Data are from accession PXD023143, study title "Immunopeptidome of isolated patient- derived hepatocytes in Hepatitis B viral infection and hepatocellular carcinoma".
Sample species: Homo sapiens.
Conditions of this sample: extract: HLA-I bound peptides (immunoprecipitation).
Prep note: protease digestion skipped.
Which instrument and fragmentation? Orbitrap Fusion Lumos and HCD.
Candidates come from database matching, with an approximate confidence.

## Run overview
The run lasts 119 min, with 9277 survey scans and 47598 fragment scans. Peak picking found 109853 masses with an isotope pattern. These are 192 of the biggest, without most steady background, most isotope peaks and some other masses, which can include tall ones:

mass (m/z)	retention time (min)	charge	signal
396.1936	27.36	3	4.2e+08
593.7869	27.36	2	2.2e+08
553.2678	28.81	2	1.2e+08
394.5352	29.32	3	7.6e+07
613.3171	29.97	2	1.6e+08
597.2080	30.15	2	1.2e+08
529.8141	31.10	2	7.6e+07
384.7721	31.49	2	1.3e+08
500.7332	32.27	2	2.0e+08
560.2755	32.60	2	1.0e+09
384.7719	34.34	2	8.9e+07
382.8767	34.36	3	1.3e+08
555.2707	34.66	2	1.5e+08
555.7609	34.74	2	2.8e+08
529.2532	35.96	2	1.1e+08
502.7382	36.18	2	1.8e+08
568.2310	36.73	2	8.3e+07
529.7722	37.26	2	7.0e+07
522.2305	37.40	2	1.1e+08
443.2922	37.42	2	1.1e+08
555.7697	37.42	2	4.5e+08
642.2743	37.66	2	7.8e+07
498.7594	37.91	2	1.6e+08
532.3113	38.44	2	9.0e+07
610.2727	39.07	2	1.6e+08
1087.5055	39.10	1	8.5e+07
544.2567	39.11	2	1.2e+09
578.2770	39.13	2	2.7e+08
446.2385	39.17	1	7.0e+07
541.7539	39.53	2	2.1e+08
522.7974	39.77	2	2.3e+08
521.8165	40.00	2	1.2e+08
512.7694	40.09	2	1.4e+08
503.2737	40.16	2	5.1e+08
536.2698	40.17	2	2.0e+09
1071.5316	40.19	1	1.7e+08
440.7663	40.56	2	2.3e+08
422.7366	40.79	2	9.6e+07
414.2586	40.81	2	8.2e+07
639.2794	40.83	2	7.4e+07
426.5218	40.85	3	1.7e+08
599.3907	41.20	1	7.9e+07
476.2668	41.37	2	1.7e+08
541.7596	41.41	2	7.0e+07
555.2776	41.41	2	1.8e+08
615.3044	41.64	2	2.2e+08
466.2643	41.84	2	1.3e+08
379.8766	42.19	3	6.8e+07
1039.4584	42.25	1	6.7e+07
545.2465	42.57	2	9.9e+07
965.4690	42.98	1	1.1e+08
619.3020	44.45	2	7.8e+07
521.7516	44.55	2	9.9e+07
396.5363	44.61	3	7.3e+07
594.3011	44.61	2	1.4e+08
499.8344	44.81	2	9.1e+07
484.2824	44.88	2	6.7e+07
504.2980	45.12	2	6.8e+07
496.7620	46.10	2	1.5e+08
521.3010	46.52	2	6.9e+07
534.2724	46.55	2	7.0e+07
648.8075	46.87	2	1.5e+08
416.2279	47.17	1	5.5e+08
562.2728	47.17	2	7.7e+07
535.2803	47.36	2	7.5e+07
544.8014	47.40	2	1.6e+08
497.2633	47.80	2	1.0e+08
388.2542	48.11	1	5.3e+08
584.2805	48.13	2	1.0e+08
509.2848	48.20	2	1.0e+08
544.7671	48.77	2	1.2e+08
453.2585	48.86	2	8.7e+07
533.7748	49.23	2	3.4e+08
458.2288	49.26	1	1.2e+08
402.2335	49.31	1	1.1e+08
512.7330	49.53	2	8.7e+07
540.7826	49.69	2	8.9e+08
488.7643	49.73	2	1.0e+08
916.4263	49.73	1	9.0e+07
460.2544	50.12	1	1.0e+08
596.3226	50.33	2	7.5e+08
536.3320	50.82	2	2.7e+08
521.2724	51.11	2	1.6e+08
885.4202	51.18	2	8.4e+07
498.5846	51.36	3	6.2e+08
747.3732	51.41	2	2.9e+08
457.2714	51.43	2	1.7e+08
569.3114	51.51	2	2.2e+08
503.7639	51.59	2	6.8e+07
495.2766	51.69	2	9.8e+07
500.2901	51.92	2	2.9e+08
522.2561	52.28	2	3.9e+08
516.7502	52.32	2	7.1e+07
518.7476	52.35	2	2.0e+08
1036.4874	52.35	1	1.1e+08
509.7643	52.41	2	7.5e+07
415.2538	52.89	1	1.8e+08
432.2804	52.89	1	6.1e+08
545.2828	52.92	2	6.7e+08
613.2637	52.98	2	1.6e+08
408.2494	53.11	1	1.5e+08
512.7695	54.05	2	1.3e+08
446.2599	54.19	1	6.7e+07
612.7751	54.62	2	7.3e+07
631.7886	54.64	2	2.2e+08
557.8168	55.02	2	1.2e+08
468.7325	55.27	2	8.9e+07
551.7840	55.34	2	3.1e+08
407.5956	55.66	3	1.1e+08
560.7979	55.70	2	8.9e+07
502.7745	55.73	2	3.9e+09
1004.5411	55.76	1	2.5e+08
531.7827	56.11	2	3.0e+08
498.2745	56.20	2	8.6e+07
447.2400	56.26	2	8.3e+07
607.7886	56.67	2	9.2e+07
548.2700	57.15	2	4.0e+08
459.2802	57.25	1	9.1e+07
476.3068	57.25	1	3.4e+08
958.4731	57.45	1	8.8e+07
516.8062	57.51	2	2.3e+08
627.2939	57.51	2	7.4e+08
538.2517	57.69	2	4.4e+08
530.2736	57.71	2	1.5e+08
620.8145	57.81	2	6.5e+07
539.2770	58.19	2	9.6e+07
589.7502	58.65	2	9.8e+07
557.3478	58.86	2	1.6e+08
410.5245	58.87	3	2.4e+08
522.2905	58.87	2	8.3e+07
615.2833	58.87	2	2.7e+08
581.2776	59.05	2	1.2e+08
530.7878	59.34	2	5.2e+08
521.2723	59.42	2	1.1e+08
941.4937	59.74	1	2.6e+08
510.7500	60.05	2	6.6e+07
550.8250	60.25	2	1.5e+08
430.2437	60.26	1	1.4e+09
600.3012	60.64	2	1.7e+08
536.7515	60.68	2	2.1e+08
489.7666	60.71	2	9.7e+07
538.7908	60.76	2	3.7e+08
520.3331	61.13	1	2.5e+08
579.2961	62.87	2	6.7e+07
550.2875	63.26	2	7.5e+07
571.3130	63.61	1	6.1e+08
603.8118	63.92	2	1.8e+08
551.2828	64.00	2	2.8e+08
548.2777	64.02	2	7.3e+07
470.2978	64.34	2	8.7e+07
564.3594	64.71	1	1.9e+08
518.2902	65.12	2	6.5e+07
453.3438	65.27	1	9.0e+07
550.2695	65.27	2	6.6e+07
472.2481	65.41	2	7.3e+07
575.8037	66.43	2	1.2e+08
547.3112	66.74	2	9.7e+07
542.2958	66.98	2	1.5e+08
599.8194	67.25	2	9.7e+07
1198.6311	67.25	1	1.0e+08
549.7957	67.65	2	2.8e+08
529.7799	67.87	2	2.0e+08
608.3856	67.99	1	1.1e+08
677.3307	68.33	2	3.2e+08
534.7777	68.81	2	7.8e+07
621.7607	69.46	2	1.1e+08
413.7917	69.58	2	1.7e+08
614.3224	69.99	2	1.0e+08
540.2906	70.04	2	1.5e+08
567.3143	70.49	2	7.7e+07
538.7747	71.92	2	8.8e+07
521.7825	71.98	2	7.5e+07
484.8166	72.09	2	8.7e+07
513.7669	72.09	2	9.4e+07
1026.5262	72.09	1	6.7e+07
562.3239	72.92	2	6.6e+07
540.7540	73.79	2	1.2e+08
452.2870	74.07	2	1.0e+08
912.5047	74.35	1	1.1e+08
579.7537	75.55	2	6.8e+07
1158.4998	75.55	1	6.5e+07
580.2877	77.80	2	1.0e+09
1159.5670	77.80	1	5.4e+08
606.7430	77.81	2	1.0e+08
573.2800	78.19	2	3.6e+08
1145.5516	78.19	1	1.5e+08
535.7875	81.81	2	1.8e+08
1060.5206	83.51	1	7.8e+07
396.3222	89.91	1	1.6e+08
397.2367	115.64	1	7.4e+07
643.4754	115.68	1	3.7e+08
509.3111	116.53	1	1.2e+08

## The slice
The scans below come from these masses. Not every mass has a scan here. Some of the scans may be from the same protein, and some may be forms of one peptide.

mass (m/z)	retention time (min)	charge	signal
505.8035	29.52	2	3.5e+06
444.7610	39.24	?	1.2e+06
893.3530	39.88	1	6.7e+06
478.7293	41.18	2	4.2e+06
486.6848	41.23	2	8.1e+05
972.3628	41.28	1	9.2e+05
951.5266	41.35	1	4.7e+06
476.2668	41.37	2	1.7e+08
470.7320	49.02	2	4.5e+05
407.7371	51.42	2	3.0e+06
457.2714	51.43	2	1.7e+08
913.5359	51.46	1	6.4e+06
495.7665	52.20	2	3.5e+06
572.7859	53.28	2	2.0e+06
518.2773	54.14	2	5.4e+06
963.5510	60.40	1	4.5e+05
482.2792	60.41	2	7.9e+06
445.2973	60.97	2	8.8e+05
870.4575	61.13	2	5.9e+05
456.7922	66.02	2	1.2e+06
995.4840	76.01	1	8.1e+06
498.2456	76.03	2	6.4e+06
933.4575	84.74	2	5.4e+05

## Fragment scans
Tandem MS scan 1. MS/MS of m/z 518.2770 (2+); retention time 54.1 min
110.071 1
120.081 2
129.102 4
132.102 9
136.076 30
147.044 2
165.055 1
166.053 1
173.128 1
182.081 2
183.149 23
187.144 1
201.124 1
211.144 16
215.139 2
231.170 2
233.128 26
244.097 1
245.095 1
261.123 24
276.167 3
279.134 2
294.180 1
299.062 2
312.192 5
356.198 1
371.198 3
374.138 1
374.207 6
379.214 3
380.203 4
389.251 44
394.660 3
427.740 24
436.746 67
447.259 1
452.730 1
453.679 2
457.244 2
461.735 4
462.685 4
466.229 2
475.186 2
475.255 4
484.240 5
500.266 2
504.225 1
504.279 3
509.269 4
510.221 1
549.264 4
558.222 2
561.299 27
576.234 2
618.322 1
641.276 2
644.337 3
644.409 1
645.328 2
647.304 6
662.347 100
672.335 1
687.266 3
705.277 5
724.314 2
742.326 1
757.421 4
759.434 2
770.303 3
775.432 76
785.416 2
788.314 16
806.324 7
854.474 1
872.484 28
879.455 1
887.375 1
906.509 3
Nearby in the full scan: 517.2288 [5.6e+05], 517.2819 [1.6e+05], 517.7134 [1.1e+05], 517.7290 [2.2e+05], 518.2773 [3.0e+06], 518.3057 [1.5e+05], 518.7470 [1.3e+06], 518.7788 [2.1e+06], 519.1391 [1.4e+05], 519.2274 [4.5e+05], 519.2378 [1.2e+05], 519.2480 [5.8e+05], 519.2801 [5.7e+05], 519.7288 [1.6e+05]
Top hit: YPLTGDTRL, probability 99%
From: Apolipoprotein B-100 (APOB, P04114)
Assigned peaks: 132.10 [y1]; 136.08 [Imm-Y]; 183.15 [int. PL-CO]; 187.14 [int. LT-CO]; 211.14 [int. PL]; 215.14 [int. LT]; 233.13 [a2]; 261.12 [b2]; 294.18 [int. PLT-H2O]; 312.19 [int. PLT]; 356.20 [b3-H2O]; 374.21 [b3]; 379.21 [y7-H2O++]; 389.25 [y3]; 427.74 [y8-H2O++]; 436.75 [y8++]; 447.26 [a4]; 452.73 [b8++]; 457.24 [b4-H2O]; 475.26 [b4]; 484.24 [int. PLTGD]; 504.28 [y4]; 509.27 [precursor-H2O++]; 561.30 [y5]; 644.34 [y6-H2O]; 647.30 [b6]; 662.35 [y6]; 757.42 [y7-H2O]; 775.43 [y7]; 854.47 [y8-H2O]; 872.48 [y8]
Looks chimeric with: M[Oxidation]PETTETVL (2+), giving 231.17 [y2]; 245.10 [b2]; 374.14 [b3]; 475.19 [b4]; 576.23 [b5]; 705.28 [b6]; 806.32 [b7]

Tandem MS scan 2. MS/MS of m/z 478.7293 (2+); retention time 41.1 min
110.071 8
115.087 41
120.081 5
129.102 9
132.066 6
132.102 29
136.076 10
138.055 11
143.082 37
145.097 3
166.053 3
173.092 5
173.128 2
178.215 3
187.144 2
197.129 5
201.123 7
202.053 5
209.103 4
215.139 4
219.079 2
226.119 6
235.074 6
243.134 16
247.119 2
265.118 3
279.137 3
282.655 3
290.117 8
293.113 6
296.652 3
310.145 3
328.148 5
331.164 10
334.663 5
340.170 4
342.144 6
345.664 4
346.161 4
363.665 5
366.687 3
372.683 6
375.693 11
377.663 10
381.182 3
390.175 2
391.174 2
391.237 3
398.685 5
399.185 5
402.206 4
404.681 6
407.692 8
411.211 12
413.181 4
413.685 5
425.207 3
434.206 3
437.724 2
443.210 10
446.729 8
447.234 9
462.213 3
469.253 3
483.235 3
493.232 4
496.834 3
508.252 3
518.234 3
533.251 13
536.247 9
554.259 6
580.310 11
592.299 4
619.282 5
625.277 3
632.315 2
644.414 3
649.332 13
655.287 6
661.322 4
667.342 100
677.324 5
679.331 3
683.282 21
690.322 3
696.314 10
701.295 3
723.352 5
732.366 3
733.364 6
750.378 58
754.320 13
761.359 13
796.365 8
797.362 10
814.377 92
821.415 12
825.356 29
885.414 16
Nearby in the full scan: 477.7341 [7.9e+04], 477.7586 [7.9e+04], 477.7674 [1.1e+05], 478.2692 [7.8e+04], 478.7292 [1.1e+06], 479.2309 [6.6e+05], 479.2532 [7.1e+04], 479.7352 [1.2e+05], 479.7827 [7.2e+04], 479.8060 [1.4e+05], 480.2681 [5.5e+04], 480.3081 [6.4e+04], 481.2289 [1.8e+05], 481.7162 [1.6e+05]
Top hit: AAM[Oxidation]SRYEL, probability 99%
From: Apolipoprotein B-100 (APOB, P04114)
Assigned peaks: 115.09 [a2]; 132.10 [y1]; 136.08 [Imm-Y]; 143.08 [b2]; 219.08 [int. AM[Oxidation]]; 226.12 [b3-CH4SO]; 235.07 [int. M[Oxidation]S]; 243.13 [y2-H2O]; 265.12 [int. YE-CO]; 290.12 [b3]; 293.11 [int. YE]; 375.69 [y6-CH4SO++]; 391.17 [int. M[Oxidation]SR]; 398.69 [y6-H2O++]; 407.69 [y6++]; 411.21 [y7-CH4SO++]; 413.18 [b7++]; 434.21 [y7-H2O++]; 443.21 [y7++]; 446.73 [precursor-CH4SO++]; 447.23 [precursor-CH4SO++ iso1]; 462.21 [int. AM[Oxidation]SR]; 469.25 [b5-CH4SO]; 533.25 [b5]; 536.25 [int. SRYE]; 580.31 [y4]; 632.32 [b6-CH4SO]; 649.33 [y5-H2O]; 667.34 [y5]; 696.31 [b6]; 750.38 [y6-CH4SO]; 761.36 [b7-CH4SO]; 796.37 [y6-H2O]; 797.36 [a7]; 814.38 [y6]; 821.42 [y7-CH4SO]; 825.36 [b7]; 885.41 [y7]

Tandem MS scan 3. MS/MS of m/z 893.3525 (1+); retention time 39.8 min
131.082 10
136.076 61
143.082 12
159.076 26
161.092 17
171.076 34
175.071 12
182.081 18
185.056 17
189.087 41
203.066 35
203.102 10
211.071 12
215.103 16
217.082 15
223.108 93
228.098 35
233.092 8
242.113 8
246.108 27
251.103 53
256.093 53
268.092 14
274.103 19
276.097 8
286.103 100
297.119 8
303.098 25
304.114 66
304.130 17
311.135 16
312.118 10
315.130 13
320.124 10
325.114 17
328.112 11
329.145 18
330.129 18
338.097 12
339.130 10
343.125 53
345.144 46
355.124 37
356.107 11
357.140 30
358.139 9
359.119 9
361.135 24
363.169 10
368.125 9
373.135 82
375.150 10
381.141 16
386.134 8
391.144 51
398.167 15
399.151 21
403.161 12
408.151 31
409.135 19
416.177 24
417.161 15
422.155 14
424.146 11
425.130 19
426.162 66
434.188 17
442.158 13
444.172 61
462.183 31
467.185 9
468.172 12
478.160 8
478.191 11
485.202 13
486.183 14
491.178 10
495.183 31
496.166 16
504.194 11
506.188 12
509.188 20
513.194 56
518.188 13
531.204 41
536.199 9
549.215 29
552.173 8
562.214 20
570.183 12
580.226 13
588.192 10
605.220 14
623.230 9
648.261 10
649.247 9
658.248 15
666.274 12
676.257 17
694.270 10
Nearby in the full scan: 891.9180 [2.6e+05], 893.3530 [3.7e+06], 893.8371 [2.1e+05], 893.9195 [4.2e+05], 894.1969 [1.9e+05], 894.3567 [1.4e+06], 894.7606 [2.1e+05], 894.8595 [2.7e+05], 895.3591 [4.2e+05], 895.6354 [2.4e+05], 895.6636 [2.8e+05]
Top hit: STDSASYY, probability 99%
From: Apolipoprotein B-100 (APOB, P04114)
Assigned peaks: 136.08 [Imm-Y]; 161.09 [a2]; 182.08 [y1]; 189.09 [b2]; 228.10 [int. SAS-H2O]; 246.11 [int. SAS]; 256.09 [int. DSA-H2O]; 274.10 [int. DSA]; 304.11 [b3]; 345.14 [y2]; 361.14 [int. DSAS]; 373.14 [b4-H2O]; 375.15 [int. TDSA]; 391.14 [b4]; 434.19 [a5]; 444.17 [b5-H2O]; 462.18 [b5]; 485.20 [y4-H2O]; 531.20 [b6-H2O]; 549.22 [b6]; 694.27 [b7-H2O]

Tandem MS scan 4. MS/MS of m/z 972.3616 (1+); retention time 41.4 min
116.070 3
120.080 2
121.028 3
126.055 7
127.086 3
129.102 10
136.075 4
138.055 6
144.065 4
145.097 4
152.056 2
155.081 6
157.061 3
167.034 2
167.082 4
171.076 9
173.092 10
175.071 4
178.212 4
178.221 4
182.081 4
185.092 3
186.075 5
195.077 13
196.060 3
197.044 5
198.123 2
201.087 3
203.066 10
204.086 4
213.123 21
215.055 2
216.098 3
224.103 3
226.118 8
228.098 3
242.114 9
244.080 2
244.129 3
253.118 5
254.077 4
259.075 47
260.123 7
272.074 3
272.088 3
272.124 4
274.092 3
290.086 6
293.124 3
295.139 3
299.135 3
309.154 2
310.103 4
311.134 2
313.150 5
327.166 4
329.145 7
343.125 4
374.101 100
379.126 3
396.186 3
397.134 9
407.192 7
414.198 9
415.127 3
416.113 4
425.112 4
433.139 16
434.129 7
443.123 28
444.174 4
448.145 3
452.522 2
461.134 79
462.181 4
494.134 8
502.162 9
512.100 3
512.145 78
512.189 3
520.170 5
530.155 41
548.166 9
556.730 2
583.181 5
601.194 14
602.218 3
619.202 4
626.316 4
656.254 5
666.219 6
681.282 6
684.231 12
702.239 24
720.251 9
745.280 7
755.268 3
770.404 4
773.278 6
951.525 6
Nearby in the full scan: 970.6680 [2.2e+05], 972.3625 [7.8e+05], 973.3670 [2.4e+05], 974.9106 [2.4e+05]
Top hit: [Gln->pyro-Glu]-QM[Oxidation]DSSATAY, probability 99%
From: Apolipoprotein B-100 (APOB, P04114)
Assigned peaks: 136.08 [Imm-Y]; 145.10 [int. AT-CO]; 155.08 [int. AT-H2O]; 157.06 [int. SS-H2O]; 173.09 [int. AT]; 175.07 [int. SS]; 182.08 [y1]; 195.08 [b2-CH4SO]; 203.07 [int. DS]; 226.12 [int. ATA-H2O]; 242.11 [int. SAT-H2O]; 244.13 [int. ATA]; 253.12 [y2]; 259.08 [b2]; 260.12 [int. SAT]; 310.10 [b3-CH4SO]; 374.10 [b3]; 397.13 [b4-CH4SO]; 407.19 [y4-H2O]; 433.14 [a4]; 443.12 [b4-H2O]; 461.13 [b4]; 520.17 [a5]; 530.16 [b5-H2O]; 548.17 [b5]; 601.19 [b6-H2O]; 619.20 [b6]; 656.25 [b7-CH4SO]; 702.24 [b7-H2O]; 720.25 [b7]; 773.28 [b8-H2O]

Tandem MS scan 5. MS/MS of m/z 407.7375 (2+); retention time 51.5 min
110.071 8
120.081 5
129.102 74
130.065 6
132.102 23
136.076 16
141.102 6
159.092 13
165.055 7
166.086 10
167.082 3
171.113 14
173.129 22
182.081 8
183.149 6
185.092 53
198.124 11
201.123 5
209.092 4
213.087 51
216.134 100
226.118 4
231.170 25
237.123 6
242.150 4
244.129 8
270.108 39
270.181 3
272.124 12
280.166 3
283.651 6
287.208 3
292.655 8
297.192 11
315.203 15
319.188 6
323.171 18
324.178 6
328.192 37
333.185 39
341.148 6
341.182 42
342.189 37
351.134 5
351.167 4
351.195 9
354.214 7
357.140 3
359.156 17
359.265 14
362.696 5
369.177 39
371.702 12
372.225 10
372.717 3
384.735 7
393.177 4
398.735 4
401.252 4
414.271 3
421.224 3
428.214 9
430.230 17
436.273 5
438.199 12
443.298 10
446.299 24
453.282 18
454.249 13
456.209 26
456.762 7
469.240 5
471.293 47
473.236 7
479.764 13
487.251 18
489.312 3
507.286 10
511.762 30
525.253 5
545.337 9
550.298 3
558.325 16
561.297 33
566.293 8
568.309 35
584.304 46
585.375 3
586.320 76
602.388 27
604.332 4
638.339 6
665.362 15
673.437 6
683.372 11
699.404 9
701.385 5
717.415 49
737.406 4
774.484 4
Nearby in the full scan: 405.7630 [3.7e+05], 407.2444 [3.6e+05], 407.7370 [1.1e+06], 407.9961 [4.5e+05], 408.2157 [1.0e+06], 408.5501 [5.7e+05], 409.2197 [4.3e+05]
Top hit: PDGVSKVL, probability 99%
From: Apolipoprotein B-100 (APOB, P04114)
Assigned peaks: 132.10 [y1]; 185.09 [a2]; 213.09 [b2]; 226.12 [int. GVS-H2O]; 231.17 [y2]; 244.13 [int. GVS]; 270.11 [b3]; 272.12 [int. DGV]; 283.65 [b6-H2O++]; 292.66 [b6++]; 297.19 [int. VSK-H2O]; 315.20 [int. VSK]; 333.19 [b7-H2O++]; 341.18 [a4]; 342.19 [b7++]; 351.17 [b4-H2O]; 359.16 [int. DGVS]; 359.27 [y3]; 369.18 [b4]; 372.23 [int. GVSK]; 398.74 [precursor-H2O++]; 414.27 [int. VSKV]; 428.21 [a5]; 438.20 [b5-H2O]; 446.30 [y4]; 456.21 [b5]; 566.29 [b6-H2O]; 584.30 [b6]; 602.39 [y6]; 665.36 [b7-H2O]; 683.37 [b7]; 699.40 [y7-H2O]; 717.42 [y7]

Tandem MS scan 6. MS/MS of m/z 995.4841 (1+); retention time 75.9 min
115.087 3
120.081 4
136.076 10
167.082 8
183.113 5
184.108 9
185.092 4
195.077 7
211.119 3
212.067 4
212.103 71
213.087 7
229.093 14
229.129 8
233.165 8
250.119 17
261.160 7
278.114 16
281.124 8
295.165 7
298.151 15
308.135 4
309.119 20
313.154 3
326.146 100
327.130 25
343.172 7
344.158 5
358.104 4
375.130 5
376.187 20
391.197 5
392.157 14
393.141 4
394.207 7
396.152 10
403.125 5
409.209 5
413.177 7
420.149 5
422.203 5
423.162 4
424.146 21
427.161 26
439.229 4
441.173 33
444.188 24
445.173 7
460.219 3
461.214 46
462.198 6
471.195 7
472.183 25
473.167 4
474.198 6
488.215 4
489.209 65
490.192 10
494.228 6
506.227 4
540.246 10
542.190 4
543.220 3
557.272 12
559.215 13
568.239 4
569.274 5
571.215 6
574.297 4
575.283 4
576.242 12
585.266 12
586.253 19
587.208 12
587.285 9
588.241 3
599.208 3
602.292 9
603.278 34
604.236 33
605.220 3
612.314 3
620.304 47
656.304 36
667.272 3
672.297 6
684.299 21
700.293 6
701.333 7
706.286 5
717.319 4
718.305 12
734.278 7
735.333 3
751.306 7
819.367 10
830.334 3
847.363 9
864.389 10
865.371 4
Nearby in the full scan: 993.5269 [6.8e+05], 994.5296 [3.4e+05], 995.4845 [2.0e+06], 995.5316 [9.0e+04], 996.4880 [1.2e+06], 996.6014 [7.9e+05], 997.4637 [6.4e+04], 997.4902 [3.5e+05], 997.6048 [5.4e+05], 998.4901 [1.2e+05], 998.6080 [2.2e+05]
Top hit: IFDPNNYL, probability 99%
From: Apolipoprotein B-100 (APOB, P04114)
Assigned peaks: 120.08 [Imm-F]; 136.08 [Imm-Y]; 233.17 [a2]; 261.16 [b2]; 295.17 [y2]; 376.19 [b3]; 391.20 [y3-H2O]; 409.21 [y3]; 506.23 [y4-NH3]; 569.27 [b5-H2O]; 587.29 [b5]; 603.28 [y5-NH3]; 620.30 [y5]; 684.30 [b6-NH3]; 701.33 [b6]; 717.32 [y6-H2O]; 718.31 [y6-NH3]; 735.33 [y6]; 847.36 [b7-NH3]; 864.39 [b7]; 865.37 [y7-NH3]

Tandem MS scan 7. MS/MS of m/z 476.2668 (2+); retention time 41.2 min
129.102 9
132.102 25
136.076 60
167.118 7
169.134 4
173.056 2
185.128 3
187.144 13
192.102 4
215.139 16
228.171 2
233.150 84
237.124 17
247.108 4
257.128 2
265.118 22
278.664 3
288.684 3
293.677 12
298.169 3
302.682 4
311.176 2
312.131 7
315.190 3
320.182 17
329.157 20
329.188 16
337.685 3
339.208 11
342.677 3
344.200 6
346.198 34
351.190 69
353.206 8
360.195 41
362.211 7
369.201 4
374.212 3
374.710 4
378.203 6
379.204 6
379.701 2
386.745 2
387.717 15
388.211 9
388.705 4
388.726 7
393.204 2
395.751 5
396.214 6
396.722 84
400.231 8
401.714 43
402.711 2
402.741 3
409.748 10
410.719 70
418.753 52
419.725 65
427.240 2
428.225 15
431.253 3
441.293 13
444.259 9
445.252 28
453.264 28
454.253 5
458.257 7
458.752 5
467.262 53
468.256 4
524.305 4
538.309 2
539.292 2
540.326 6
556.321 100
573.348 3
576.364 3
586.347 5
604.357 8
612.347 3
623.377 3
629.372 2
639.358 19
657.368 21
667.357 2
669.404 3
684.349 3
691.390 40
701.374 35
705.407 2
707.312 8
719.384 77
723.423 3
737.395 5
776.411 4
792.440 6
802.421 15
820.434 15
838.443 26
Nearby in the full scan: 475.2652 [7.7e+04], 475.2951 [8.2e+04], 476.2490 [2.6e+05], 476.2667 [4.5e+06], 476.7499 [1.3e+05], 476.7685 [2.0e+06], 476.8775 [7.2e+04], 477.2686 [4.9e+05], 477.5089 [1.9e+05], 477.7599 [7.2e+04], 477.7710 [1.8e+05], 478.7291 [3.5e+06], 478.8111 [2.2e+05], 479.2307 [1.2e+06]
Top hit: DGRVKYTL, probability 99%
From: Apolipoprotein B-100 (APOB, P04114)
Assigned peaks: 132.10 [y1]; 136.08 [Imm-Y]; 173.06 [b2]; 215.14 [y2-H2O]; 228.17 [int. VK]; 233.15 [y2]; 237.12 [int. YT-CO]; 247.11 [int. YT-H2O]; 265.12 [int. YT]; 278.66 [b5++]; 312.13 [b3-NH3]; 329.16 [b3]; 351.19 [b6-H2O++]; 360.20 [b6++]; 378.20 [y3-H2O]; 396.21 [y3]; 400.23 [a4]; 401.71 [b7-H2O++]; 409.75 [y7-H2O++]; 410.72 [b7++]; 418.75 [y7++]; 428.23 [b4]; 441.29 [int. GRVK]; 467.26 [precursor-H2O++]; 524.31 [y4]; 538.31 [b5-H2O]; 539.29 [b5-NH3]; 556.32 [b5]; 623.38 [y5]; 691.39 [a6]; 701.37 [b6-H2O]; 719.38 [b6]; 792.44 [a7]; 802.42 [b7-H2O]; 820.43 [b7]

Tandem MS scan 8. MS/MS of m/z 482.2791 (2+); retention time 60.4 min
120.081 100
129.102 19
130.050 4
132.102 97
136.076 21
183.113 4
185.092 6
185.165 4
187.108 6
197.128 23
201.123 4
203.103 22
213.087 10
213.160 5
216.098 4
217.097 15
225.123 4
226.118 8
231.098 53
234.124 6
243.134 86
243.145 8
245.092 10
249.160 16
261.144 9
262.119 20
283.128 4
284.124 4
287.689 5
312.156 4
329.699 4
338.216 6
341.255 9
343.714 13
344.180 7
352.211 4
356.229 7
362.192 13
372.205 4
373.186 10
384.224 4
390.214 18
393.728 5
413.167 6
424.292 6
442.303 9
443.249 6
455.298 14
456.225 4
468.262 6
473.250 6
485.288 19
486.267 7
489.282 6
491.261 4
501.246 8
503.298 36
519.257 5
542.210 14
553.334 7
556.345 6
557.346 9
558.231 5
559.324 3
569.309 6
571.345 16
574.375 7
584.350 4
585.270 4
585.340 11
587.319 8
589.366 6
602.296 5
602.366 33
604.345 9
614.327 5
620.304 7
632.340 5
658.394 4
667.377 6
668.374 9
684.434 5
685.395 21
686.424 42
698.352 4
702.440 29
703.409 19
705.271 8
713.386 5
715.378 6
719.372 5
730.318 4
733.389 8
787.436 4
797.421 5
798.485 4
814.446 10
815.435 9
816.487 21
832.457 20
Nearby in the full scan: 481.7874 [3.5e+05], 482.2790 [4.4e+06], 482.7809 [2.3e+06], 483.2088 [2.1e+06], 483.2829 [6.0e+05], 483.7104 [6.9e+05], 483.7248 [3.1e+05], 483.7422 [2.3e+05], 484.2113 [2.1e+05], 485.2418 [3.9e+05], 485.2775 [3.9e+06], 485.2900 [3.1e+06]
Top hit: FNKLVTEL, probability 99%
From: Apolipoprotein B-100 (APOB, P04114)
Assigned peaks: 120.08 [Imm-F]; 132.10 [y1]; 183.11 [int. VT-H2O]; 185.17 [int. LV-CO]; 201.12 [int. VT]; 203.10 [int. TE-CO]; 213.09 [int. TE-H2O]; 213.16 [int. LV]; 231.10 [int. TE]; 234.12 [a2]; 243.13 [y2-H2O]; 243.15 [b4-H2O++]; 245.09 [b2-NH3]; 261.14 [y2]; 262.12 [b2]; 341.26 [int. KLV]; 344.18 [y3-H2O]; 352.21 [b6++]; 356.23 [int. NKL]; 362.19 [y3]; 372.21 [b3-H2O]; 373.19 [b3-NH3]; 390.21 [b3]; 442.30 [int. KLVT]; 443.25 [y4-H2O]; 455.30 [int. NKLV]; 485.29 [b4-H2O]; 486.27 [b4-NH3]; 503.30 [b4]; 574.38 [a5]; 584.35 [b5-H2O]; 585.34 [b5-NH3]; 602.37 [b5]; 684.43 [y6-H2O]; 702.44 [y6]; 703.41 [b6]; 814.45 [b7-H2O]; 815.44 [b7-NH3]; 816.49 [y7]; 832.46 [b7]

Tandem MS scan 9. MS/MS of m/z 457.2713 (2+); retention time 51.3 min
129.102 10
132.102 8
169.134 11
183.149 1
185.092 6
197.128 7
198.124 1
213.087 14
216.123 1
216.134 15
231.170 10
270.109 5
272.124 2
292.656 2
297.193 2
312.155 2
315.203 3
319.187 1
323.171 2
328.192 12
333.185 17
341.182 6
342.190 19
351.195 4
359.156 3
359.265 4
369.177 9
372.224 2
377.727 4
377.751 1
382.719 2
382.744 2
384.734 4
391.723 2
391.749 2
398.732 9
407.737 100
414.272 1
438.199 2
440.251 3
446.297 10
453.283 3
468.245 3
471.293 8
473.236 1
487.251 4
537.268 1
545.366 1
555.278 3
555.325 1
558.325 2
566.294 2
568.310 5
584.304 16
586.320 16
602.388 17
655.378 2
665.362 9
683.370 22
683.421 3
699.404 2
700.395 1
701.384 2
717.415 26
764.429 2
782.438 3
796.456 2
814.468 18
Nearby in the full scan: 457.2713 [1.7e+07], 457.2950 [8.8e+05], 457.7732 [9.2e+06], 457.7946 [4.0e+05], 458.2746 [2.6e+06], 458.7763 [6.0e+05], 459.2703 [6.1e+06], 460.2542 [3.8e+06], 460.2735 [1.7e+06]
Compared with scan 5, this peptide measures about 99.07 Da heavier. The peaks in common include that scan's y1, y2, y3, y4, y6 and y7. Moved by the same mass: scan 5's b2 to 312.16 (b3 here), b3 to 369.18 (b4 here), b4 to 468.25 (b5 here), b5 to 555.28 (b6 here), b6 to 683.37 (b7 here).
Top hit: VPDGVSKVL, probability 99%
From: Apolipoprotein B-100 (APOB, P04114)
Assigned peaks: 132.10 [y1]; 169.13 [a2]; 185.09 [int. PD-CO]; 197.13 [b2]; 198.12 [int. SK-H2O]; 213.09 [int. PD]; 216.13 [int. SK]; 231.17 [y2]; 270.11 [int. PDG]; 272.12 [int. DGV]; 297.19 [int. VSK-H2O]; 312.16 [b3]; 315.20 [int. VSK]; 333.19 [b7-H2O++]; 341.18 [a4]; 342.19 [b7++]; 359.16 [int. DGVS]; 359.27 [y3]; 369.18 [b4]; 372.22 [int. GVSK]; 382.72 [b8-H2O++]; 391.72 [b8++]; 398.73 [y8-H2O++]; 407.74 [y8++]; 414.27 [int. VSKV]; 440.25 [a5]; 446.30 [y4]; 468.25 [b5]; 537.27 [b6-H2O]; 545.37 [y5]; 555.28 [b6]; 584.30 [int. PDGVSK]; 602.39 [y6]; 655.38 [a7]; 665.36 [b7-H2O]; 683.37 [b7]; 699.40 [y7-H2O]; 717.42 [y7]; 764.43 [b8-H2O]; 782.44 [b8]; 796.46 [y8-H2O]; 814.47 [y8]

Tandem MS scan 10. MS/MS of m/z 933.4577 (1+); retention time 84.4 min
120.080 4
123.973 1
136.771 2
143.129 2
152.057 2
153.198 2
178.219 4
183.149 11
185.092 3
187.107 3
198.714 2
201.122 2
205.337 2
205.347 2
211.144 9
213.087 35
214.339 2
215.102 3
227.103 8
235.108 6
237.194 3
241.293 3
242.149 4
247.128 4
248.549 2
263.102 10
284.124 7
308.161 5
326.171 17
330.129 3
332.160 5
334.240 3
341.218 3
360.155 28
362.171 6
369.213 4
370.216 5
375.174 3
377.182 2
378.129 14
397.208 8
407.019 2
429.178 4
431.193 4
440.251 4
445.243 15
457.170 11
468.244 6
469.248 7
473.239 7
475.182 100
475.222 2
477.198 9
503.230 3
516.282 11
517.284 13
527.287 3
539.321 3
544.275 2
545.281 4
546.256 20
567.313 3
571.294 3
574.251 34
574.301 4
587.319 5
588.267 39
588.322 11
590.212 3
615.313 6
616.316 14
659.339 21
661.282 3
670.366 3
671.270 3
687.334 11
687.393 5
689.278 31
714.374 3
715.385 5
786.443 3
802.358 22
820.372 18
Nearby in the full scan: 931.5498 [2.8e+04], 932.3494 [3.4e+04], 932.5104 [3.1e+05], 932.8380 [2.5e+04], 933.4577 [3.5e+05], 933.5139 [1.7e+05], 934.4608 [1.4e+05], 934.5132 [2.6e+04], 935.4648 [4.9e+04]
Top hit: IPDFDVDL, probability 99%
From: Apolipoprotein B-100 (APOB, P04114)
Assigned peaks: 120.08 [Imm-F]; 183.15 [a2]; 211.14 [b2]; 247.13 [y2]; 326.17 [b3]; 445.24 [a4]; 473.24 [b4]; 588.27 [b5]; 659.34 [a6]; 687.33 [b6]; 802.36 [b7]; 820.37 [y7]

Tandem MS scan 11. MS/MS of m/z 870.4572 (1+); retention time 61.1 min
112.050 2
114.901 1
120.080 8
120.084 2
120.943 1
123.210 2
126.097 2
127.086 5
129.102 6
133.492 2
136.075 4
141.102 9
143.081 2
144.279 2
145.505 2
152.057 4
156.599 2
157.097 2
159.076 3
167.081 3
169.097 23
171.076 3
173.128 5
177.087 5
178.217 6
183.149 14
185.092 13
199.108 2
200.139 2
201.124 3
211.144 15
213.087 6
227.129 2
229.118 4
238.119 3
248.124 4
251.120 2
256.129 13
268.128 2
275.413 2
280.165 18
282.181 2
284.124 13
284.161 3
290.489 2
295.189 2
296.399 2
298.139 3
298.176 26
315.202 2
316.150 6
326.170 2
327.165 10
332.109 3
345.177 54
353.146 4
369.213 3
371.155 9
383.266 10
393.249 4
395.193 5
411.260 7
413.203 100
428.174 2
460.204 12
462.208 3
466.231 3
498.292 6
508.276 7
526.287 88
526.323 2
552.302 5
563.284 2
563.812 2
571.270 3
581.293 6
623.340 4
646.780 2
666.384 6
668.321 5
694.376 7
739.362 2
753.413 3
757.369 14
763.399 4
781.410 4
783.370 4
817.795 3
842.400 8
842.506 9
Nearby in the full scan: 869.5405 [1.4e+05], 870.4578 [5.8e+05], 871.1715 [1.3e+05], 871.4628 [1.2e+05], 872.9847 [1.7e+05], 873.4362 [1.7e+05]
Top hit: LPSLDPASA, probability 99%
From: Apolipoprotein B-100 (APOB, P04114)
Assigned peaks: 141.10 [int. PA-CO]; 157.10 [int. PS-CO]; 159.08 [y2-H2O]; 167.08 [int. PS-H2O]; 169.10 [int. PA]; 173.13 [int. SL-CO]; 177.09 [y2]; 183.15 [a2]; 185.09 [int. PS]; 201.12 [int. SL]; 211.14 [b2]; 213.09 [int. DP]; 229.12 [int. LD]; 238.12 [int. PAS-H2O]; 248.12 [y3]; 256.13 [int. PAS]; 284.12 [int. DPA]; 298.14 [int. SLD-H2O]; 298.18 [b3]; 316.15 [int. SLD]; 326.17 [int. LDP]; 327.17 [y4-H2O]; 345.18 [y4]; 371.16 [int. DPAS]; 383.27 [a4]; 393.25 [b4-H2O]; 411.26 [b4]; 413.20 [int. PSLD]; 460.20 [y5]; 498.29 [a5]; 508.28 [b5-H2O]; 526.29 [b5]; 581.29 [int. PSLDPA]; 623.34 [b6]; 666.38 [a7]; 694.38 [b7]; 739.36 [y8-H2O]; 753.41 [a8]; 757.37 [y8]; 763.40 [b8-H2O]; 781.41 [b8]

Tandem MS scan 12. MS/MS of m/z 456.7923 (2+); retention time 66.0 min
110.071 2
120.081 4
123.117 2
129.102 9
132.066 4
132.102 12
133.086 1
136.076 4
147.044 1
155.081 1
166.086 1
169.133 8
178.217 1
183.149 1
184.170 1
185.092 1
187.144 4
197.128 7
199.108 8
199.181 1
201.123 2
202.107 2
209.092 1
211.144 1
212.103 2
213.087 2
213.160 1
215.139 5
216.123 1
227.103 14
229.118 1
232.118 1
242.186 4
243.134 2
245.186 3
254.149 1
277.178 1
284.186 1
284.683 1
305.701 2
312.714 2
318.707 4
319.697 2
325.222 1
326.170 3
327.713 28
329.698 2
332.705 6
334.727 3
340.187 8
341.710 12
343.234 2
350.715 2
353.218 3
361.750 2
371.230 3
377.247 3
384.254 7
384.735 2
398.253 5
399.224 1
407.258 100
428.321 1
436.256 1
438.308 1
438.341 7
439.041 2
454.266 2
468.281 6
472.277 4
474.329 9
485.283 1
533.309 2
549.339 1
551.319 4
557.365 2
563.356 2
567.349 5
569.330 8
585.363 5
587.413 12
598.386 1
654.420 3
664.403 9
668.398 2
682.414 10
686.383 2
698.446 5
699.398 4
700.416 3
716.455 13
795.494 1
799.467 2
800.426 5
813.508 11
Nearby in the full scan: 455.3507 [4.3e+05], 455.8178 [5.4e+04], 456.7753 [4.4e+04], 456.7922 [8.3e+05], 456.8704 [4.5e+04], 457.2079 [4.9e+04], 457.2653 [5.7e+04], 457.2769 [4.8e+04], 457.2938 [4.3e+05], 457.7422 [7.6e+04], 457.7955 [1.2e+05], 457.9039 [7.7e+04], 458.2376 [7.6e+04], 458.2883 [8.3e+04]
Top hit: VPEIKTIL, probability 99%
From: Apolipoprotein B-100 (APOB, P04114)
Assigned peaks: 132.10 [y1]; 169.13 [a2]; 187.14 [int. TI-CO]; 197.13 [b2]; 199.11 [int. PE-CO]; 209.09 [int. PE-H2O]; 215.14 [int. TI]; 227.10 [int. PE]; 242.19 [int. IK]; 243.13 [int. EI]; 245.19 [y2]; 325.22 [int. IKT-H2O]; 326.17 [b3]; 340.19 [int. PEI]; 343.23 [int. IKT]; 353.22 [int. EIK-H2O]; 371.23 [int. EIK]; 398.25 [y7-H2O++]; 407.26 [y7++]; 468.28 [int. PEIK]; 472.28 [int. EIKT]; 474.33 [y4]; 549.34 [b5-H2O]; 567.35 [b5]; 569.33 [int. PEIKT]; 587.41 [y5]; 668.40 [b6]; 682.41 [int. PEIKTI]; 698.45 [y6-H2O]; 716.46 [y6]; 795.49 [y7-H2O]; 813.51 [y7]

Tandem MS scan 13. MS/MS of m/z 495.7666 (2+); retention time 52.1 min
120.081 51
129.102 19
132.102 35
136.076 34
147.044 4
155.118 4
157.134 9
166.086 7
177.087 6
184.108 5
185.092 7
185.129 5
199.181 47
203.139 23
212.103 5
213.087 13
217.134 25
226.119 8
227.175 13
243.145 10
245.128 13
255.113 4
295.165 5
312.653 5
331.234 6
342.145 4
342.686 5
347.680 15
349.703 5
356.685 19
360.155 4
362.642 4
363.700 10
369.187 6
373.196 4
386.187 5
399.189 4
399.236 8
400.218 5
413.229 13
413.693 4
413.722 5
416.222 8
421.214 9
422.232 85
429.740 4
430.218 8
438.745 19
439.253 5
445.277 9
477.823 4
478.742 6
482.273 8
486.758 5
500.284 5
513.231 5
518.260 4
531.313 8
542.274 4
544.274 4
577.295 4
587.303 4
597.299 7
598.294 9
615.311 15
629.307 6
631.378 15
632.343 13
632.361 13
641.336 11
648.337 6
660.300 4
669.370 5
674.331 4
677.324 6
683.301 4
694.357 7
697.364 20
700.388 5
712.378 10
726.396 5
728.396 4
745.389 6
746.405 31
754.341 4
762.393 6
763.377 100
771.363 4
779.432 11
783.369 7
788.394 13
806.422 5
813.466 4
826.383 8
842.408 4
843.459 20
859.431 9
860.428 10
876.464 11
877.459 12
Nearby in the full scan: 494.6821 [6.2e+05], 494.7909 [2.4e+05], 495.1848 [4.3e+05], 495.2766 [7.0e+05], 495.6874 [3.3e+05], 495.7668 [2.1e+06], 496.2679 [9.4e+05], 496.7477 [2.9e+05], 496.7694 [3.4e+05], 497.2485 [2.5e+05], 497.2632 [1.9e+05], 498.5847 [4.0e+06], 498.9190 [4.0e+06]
Top hit: FPDSVNKAL, probability 99%
From: Apolipoprotein B-100 (APOB, P04114)
Assigned peaks: 120.08 [Imm-F]; 132.10 [y1]; 185.13 [y2-H2O]; 203.14 [y2]; 217.13 [a2]; 245.13 [b2]; 331.23 [y3]; 342.15 [b3-H2O]; 360.16 [b3]; 386.19 [b7-NH3++]; 399.19 [int. PDSV]; 413.23 [y8-H2O++]; 413.72 [y8-NH3++]; 421.21 [b8-H2O++]; 422.23 [y8++]; 430.22 [b8++]; 445.28 [y4]; 486.76 [precursor-H2O++]; 513.23 [int. PDSVN]; 631.38 [y6]; 660.30 [b6]; 728.40 [y7-H2O]; 746.41 [y7]; 771.36 [b7-NH3]; 788.39 [b7]; 842.41 [b8-NH3]; 843.46 [y8]; 859.43 [b8]

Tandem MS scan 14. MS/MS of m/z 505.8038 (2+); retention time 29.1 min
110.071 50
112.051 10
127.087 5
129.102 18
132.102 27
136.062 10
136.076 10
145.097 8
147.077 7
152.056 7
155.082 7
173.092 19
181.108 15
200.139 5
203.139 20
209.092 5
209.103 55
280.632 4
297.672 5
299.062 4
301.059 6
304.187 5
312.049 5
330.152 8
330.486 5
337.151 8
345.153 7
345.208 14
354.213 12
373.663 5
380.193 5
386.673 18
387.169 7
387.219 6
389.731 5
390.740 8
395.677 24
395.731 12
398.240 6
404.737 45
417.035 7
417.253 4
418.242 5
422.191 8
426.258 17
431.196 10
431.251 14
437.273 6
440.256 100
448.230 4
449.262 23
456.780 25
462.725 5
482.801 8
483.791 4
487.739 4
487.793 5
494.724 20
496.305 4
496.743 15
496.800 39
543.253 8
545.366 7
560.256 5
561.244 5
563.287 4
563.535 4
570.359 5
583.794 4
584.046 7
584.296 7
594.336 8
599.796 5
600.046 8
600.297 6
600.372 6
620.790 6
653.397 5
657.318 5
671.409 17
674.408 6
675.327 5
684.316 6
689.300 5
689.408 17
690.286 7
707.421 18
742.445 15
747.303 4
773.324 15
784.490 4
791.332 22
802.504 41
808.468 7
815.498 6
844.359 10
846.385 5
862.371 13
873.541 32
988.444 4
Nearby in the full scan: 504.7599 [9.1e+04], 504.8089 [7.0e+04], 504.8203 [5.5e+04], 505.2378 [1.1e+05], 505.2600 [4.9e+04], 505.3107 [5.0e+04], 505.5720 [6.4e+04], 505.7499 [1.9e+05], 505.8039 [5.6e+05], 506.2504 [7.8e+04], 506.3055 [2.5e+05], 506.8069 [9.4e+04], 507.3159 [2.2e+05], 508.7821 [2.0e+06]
Top hit: HAKEKLTAL, probability 99%
From: Apolipoprotein B-100 (APOB, P04114)
Assigned peaks: 110.07 [Imm-H]; 132.10 [y1]; 145.10 [int. TA-CO]; 155.08 [int. TA-H2O]; 173.09 [int. TA]; 181.11 [a2]; 200.14 [int. AK]; 203.14 [y2]; 209.10 [b2]; 297.67 [b5++]; 304.19 [y3]; 345.21 [b6-H2O++]; 354.21 [b6++]; 395.73 [b7-H2O++]; 404.74 [b7++]; 431.25 [b8-H2O++]; 437.27 [y8++]; 440.26 [b8++]; 448.23 [b4-H2O]; 496.80 [precursor-H2O++]; 545.37 [y5]; 594.34 [b5]; 674.41 [y6]; 689.41 [b6-H2O]; 707.42 [b6]; 784.49 [y7-H2O]; 802.50 [y7]; 808.47 [b7]; 873.54 [y8]

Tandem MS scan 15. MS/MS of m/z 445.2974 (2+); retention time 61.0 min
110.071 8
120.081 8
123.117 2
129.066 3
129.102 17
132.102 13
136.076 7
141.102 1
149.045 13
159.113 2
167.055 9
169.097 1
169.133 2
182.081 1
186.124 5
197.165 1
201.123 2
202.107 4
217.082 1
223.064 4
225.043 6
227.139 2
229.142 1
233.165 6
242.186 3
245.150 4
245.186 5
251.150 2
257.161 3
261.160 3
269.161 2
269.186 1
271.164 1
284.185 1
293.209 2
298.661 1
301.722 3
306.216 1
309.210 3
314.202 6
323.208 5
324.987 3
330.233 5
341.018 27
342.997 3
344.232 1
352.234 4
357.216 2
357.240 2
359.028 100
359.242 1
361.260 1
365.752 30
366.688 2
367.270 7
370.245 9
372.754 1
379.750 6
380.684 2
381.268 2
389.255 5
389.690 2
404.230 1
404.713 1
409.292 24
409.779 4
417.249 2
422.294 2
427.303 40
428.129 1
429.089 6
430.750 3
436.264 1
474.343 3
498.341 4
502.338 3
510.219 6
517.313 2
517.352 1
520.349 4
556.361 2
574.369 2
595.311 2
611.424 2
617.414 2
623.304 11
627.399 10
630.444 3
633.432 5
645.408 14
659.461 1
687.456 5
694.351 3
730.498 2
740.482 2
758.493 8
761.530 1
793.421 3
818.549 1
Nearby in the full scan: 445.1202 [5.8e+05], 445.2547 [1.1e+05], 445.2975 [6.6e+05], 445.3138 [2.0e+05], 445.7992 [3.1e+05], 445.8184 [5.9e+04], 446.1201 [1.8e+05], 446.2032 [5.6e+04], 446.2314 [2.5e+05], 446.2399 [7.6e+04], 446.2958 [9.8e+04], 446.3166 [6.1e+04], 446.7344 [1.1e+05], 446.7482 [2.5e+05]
Top hit: AGKLKFII, probability 95%
From: Apolipoprotein B-100 (APOB, P04114)
Assigned peaks: 120.08 [Imm-F]; 129.07 [b2]; 132.10 [y1]; 245.19 [y2]; 257.16 [b3]; 314.20 [b6-H2O++]; 323.21 [b6++]; 352.23 [b4-H2O]; 370.25 [b4]; 372.75 [y6-NH3++]; 379.75 [b7++]; 381.27 [y6++]; 389.26 [int. LKF]; 409.78 [y7++]; 427.30 [int. GKLK]; 498.34 [b5]; 502.34 [y4-H2O]; 517.35 [int. KLKF]; 520.35 [y4]; 617.41 [a6]; 627.40 [b6-H2O]; 633.43 [y5]; 645.41 [b6]; 730.50 [a7]; 740.48 [b7-H2O]; 758.49 [b7]; 761.53 [y6]; 818.55 [y7]

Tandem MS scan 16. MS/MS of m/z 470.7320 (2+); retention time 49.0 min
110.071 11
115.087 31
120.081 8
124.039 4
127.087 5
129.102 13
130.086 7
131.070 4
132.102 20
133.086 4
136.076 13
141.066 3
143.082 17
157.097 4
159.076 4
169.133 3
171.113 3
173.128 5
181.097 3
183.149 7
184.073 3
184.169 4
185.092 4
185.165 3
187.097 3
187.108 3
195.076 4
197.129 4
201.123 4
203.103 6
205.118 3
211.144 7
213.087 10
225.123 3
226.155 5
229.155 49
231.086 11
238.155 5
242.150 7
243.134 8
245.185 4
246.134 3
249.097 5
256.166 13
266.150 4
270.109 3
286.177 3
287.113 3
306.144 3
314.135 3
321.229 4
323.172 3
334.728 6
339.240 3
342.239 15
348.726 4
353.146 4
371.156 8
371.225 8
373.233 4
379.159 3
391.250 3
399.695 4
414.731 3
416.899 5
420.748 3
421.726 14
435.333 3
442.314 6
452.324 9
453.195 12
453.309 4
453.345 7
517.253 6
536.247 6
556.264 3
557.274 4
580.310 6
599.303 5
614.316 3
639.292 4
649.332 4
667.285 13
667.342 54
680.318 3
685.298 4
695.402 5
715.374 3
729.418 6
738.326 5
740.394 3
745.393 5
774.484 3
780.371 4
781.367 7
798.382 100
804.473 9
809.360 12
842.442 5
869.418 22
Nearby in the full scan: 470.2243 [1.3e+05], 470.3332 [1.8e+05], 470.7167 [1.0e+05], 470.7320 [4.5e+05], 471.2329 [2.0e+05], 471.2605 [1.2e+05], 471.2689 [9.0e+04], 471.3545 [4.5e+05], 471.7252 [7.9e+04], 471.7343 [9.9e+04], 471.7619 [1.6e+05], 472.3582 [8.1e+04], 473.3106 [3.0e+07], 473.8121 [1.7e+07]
Compared with scan 2, the neutral mass is about 15.99 Da lighter. Shared peaks include scan 2's b2, y1, y4 and y5. Moved by the same mass, divided by the ion's charge: that scan's b5 to 517.25, b6 to 680.32, b7 to 809.36, y6 to 798.38, y6++ to 399.70.
Top hit: AAMSRYEL, probability 99%
From: Apolipoprotein B-100 (APOB, P04114)
Assigned peaks: 115.09 [a2]; 132.10 [y1]; 136.08 [Imm-Y]; 143.08 [b2]; 243.13 [y2-H2O]; 399.70 [y6++]; 517.25 [b5]; 536.25 [int. SRYE]; 580.31 [y4]; 649.33 [y5-H2O]; 667.34 [y5]; 680.32 [b6]; 780.37 [y6-H2O]; 781.37 [a7]; 798.38 [y6]; 809.36 [b7]; 869.42 [y7]

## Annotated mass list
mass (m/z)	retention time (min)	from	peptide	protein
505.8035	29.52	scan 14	HAKEKLTAL	APOB
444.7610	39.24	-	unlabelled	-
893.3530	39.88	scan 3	STDSASYY	APOB
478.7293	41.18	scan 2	AAM[Oxidation]SRYEL	APOB
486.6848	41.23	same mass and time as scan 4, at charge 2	[Gln->pyro-Glu]-QM[Oxidation]DSSATAY	APOB
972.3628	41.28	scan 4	[Gln->pyro-Glu]-QM[Oxidation]DSSATAY	APOB
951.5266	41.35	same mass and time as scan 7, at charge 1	DGRVKYTL	APOB
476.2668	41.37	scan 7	DGRVKYTL	APOB
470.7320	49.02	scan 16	AAMSRYEL	APOB
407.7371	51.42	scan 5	PDGVSKVL	APOB
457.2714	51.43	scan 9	VPDGVSKVL	APOB
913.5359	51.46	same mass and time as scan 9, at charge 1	VPDGVSKVL	APOB
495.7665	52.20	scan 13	FPDSVNKAL	APOB
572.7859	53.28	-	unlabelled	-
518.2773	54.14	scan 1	YPLTGDTRL	APOB
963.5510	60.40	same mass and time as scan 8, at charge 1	FNKLVTEL	APOB
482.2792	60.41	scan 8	FNKLVTEL	APOB
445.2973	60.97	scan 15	AGKLKFII	APOB
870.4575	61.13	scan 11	LPSLDPASA	APOB
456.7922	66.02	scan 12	VPEIKTIL	APOB
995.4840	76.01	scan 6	IFDPNNYL	APOB
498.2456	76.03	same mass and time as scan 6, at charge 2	IFDPNNYL	APOB
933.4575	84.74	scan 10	IPDFDVDL	APOB

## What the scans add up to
- Scans 1, 2, 3, 4, 5, 6, 7, 8, 9, 10, 11, 12, 13, 14, 15 and 16: 15 peptides of Apolipoprotein B-100 (APOB, P04114). These scans cover residues 124-131, 348-355, 645-653, 660-667, 711-719, 726-734, 919-926, 986-1001, 1066-1073, 1149-1157, 1282-1289, 2137-2145 and 2587-2594 of its 4563 residues.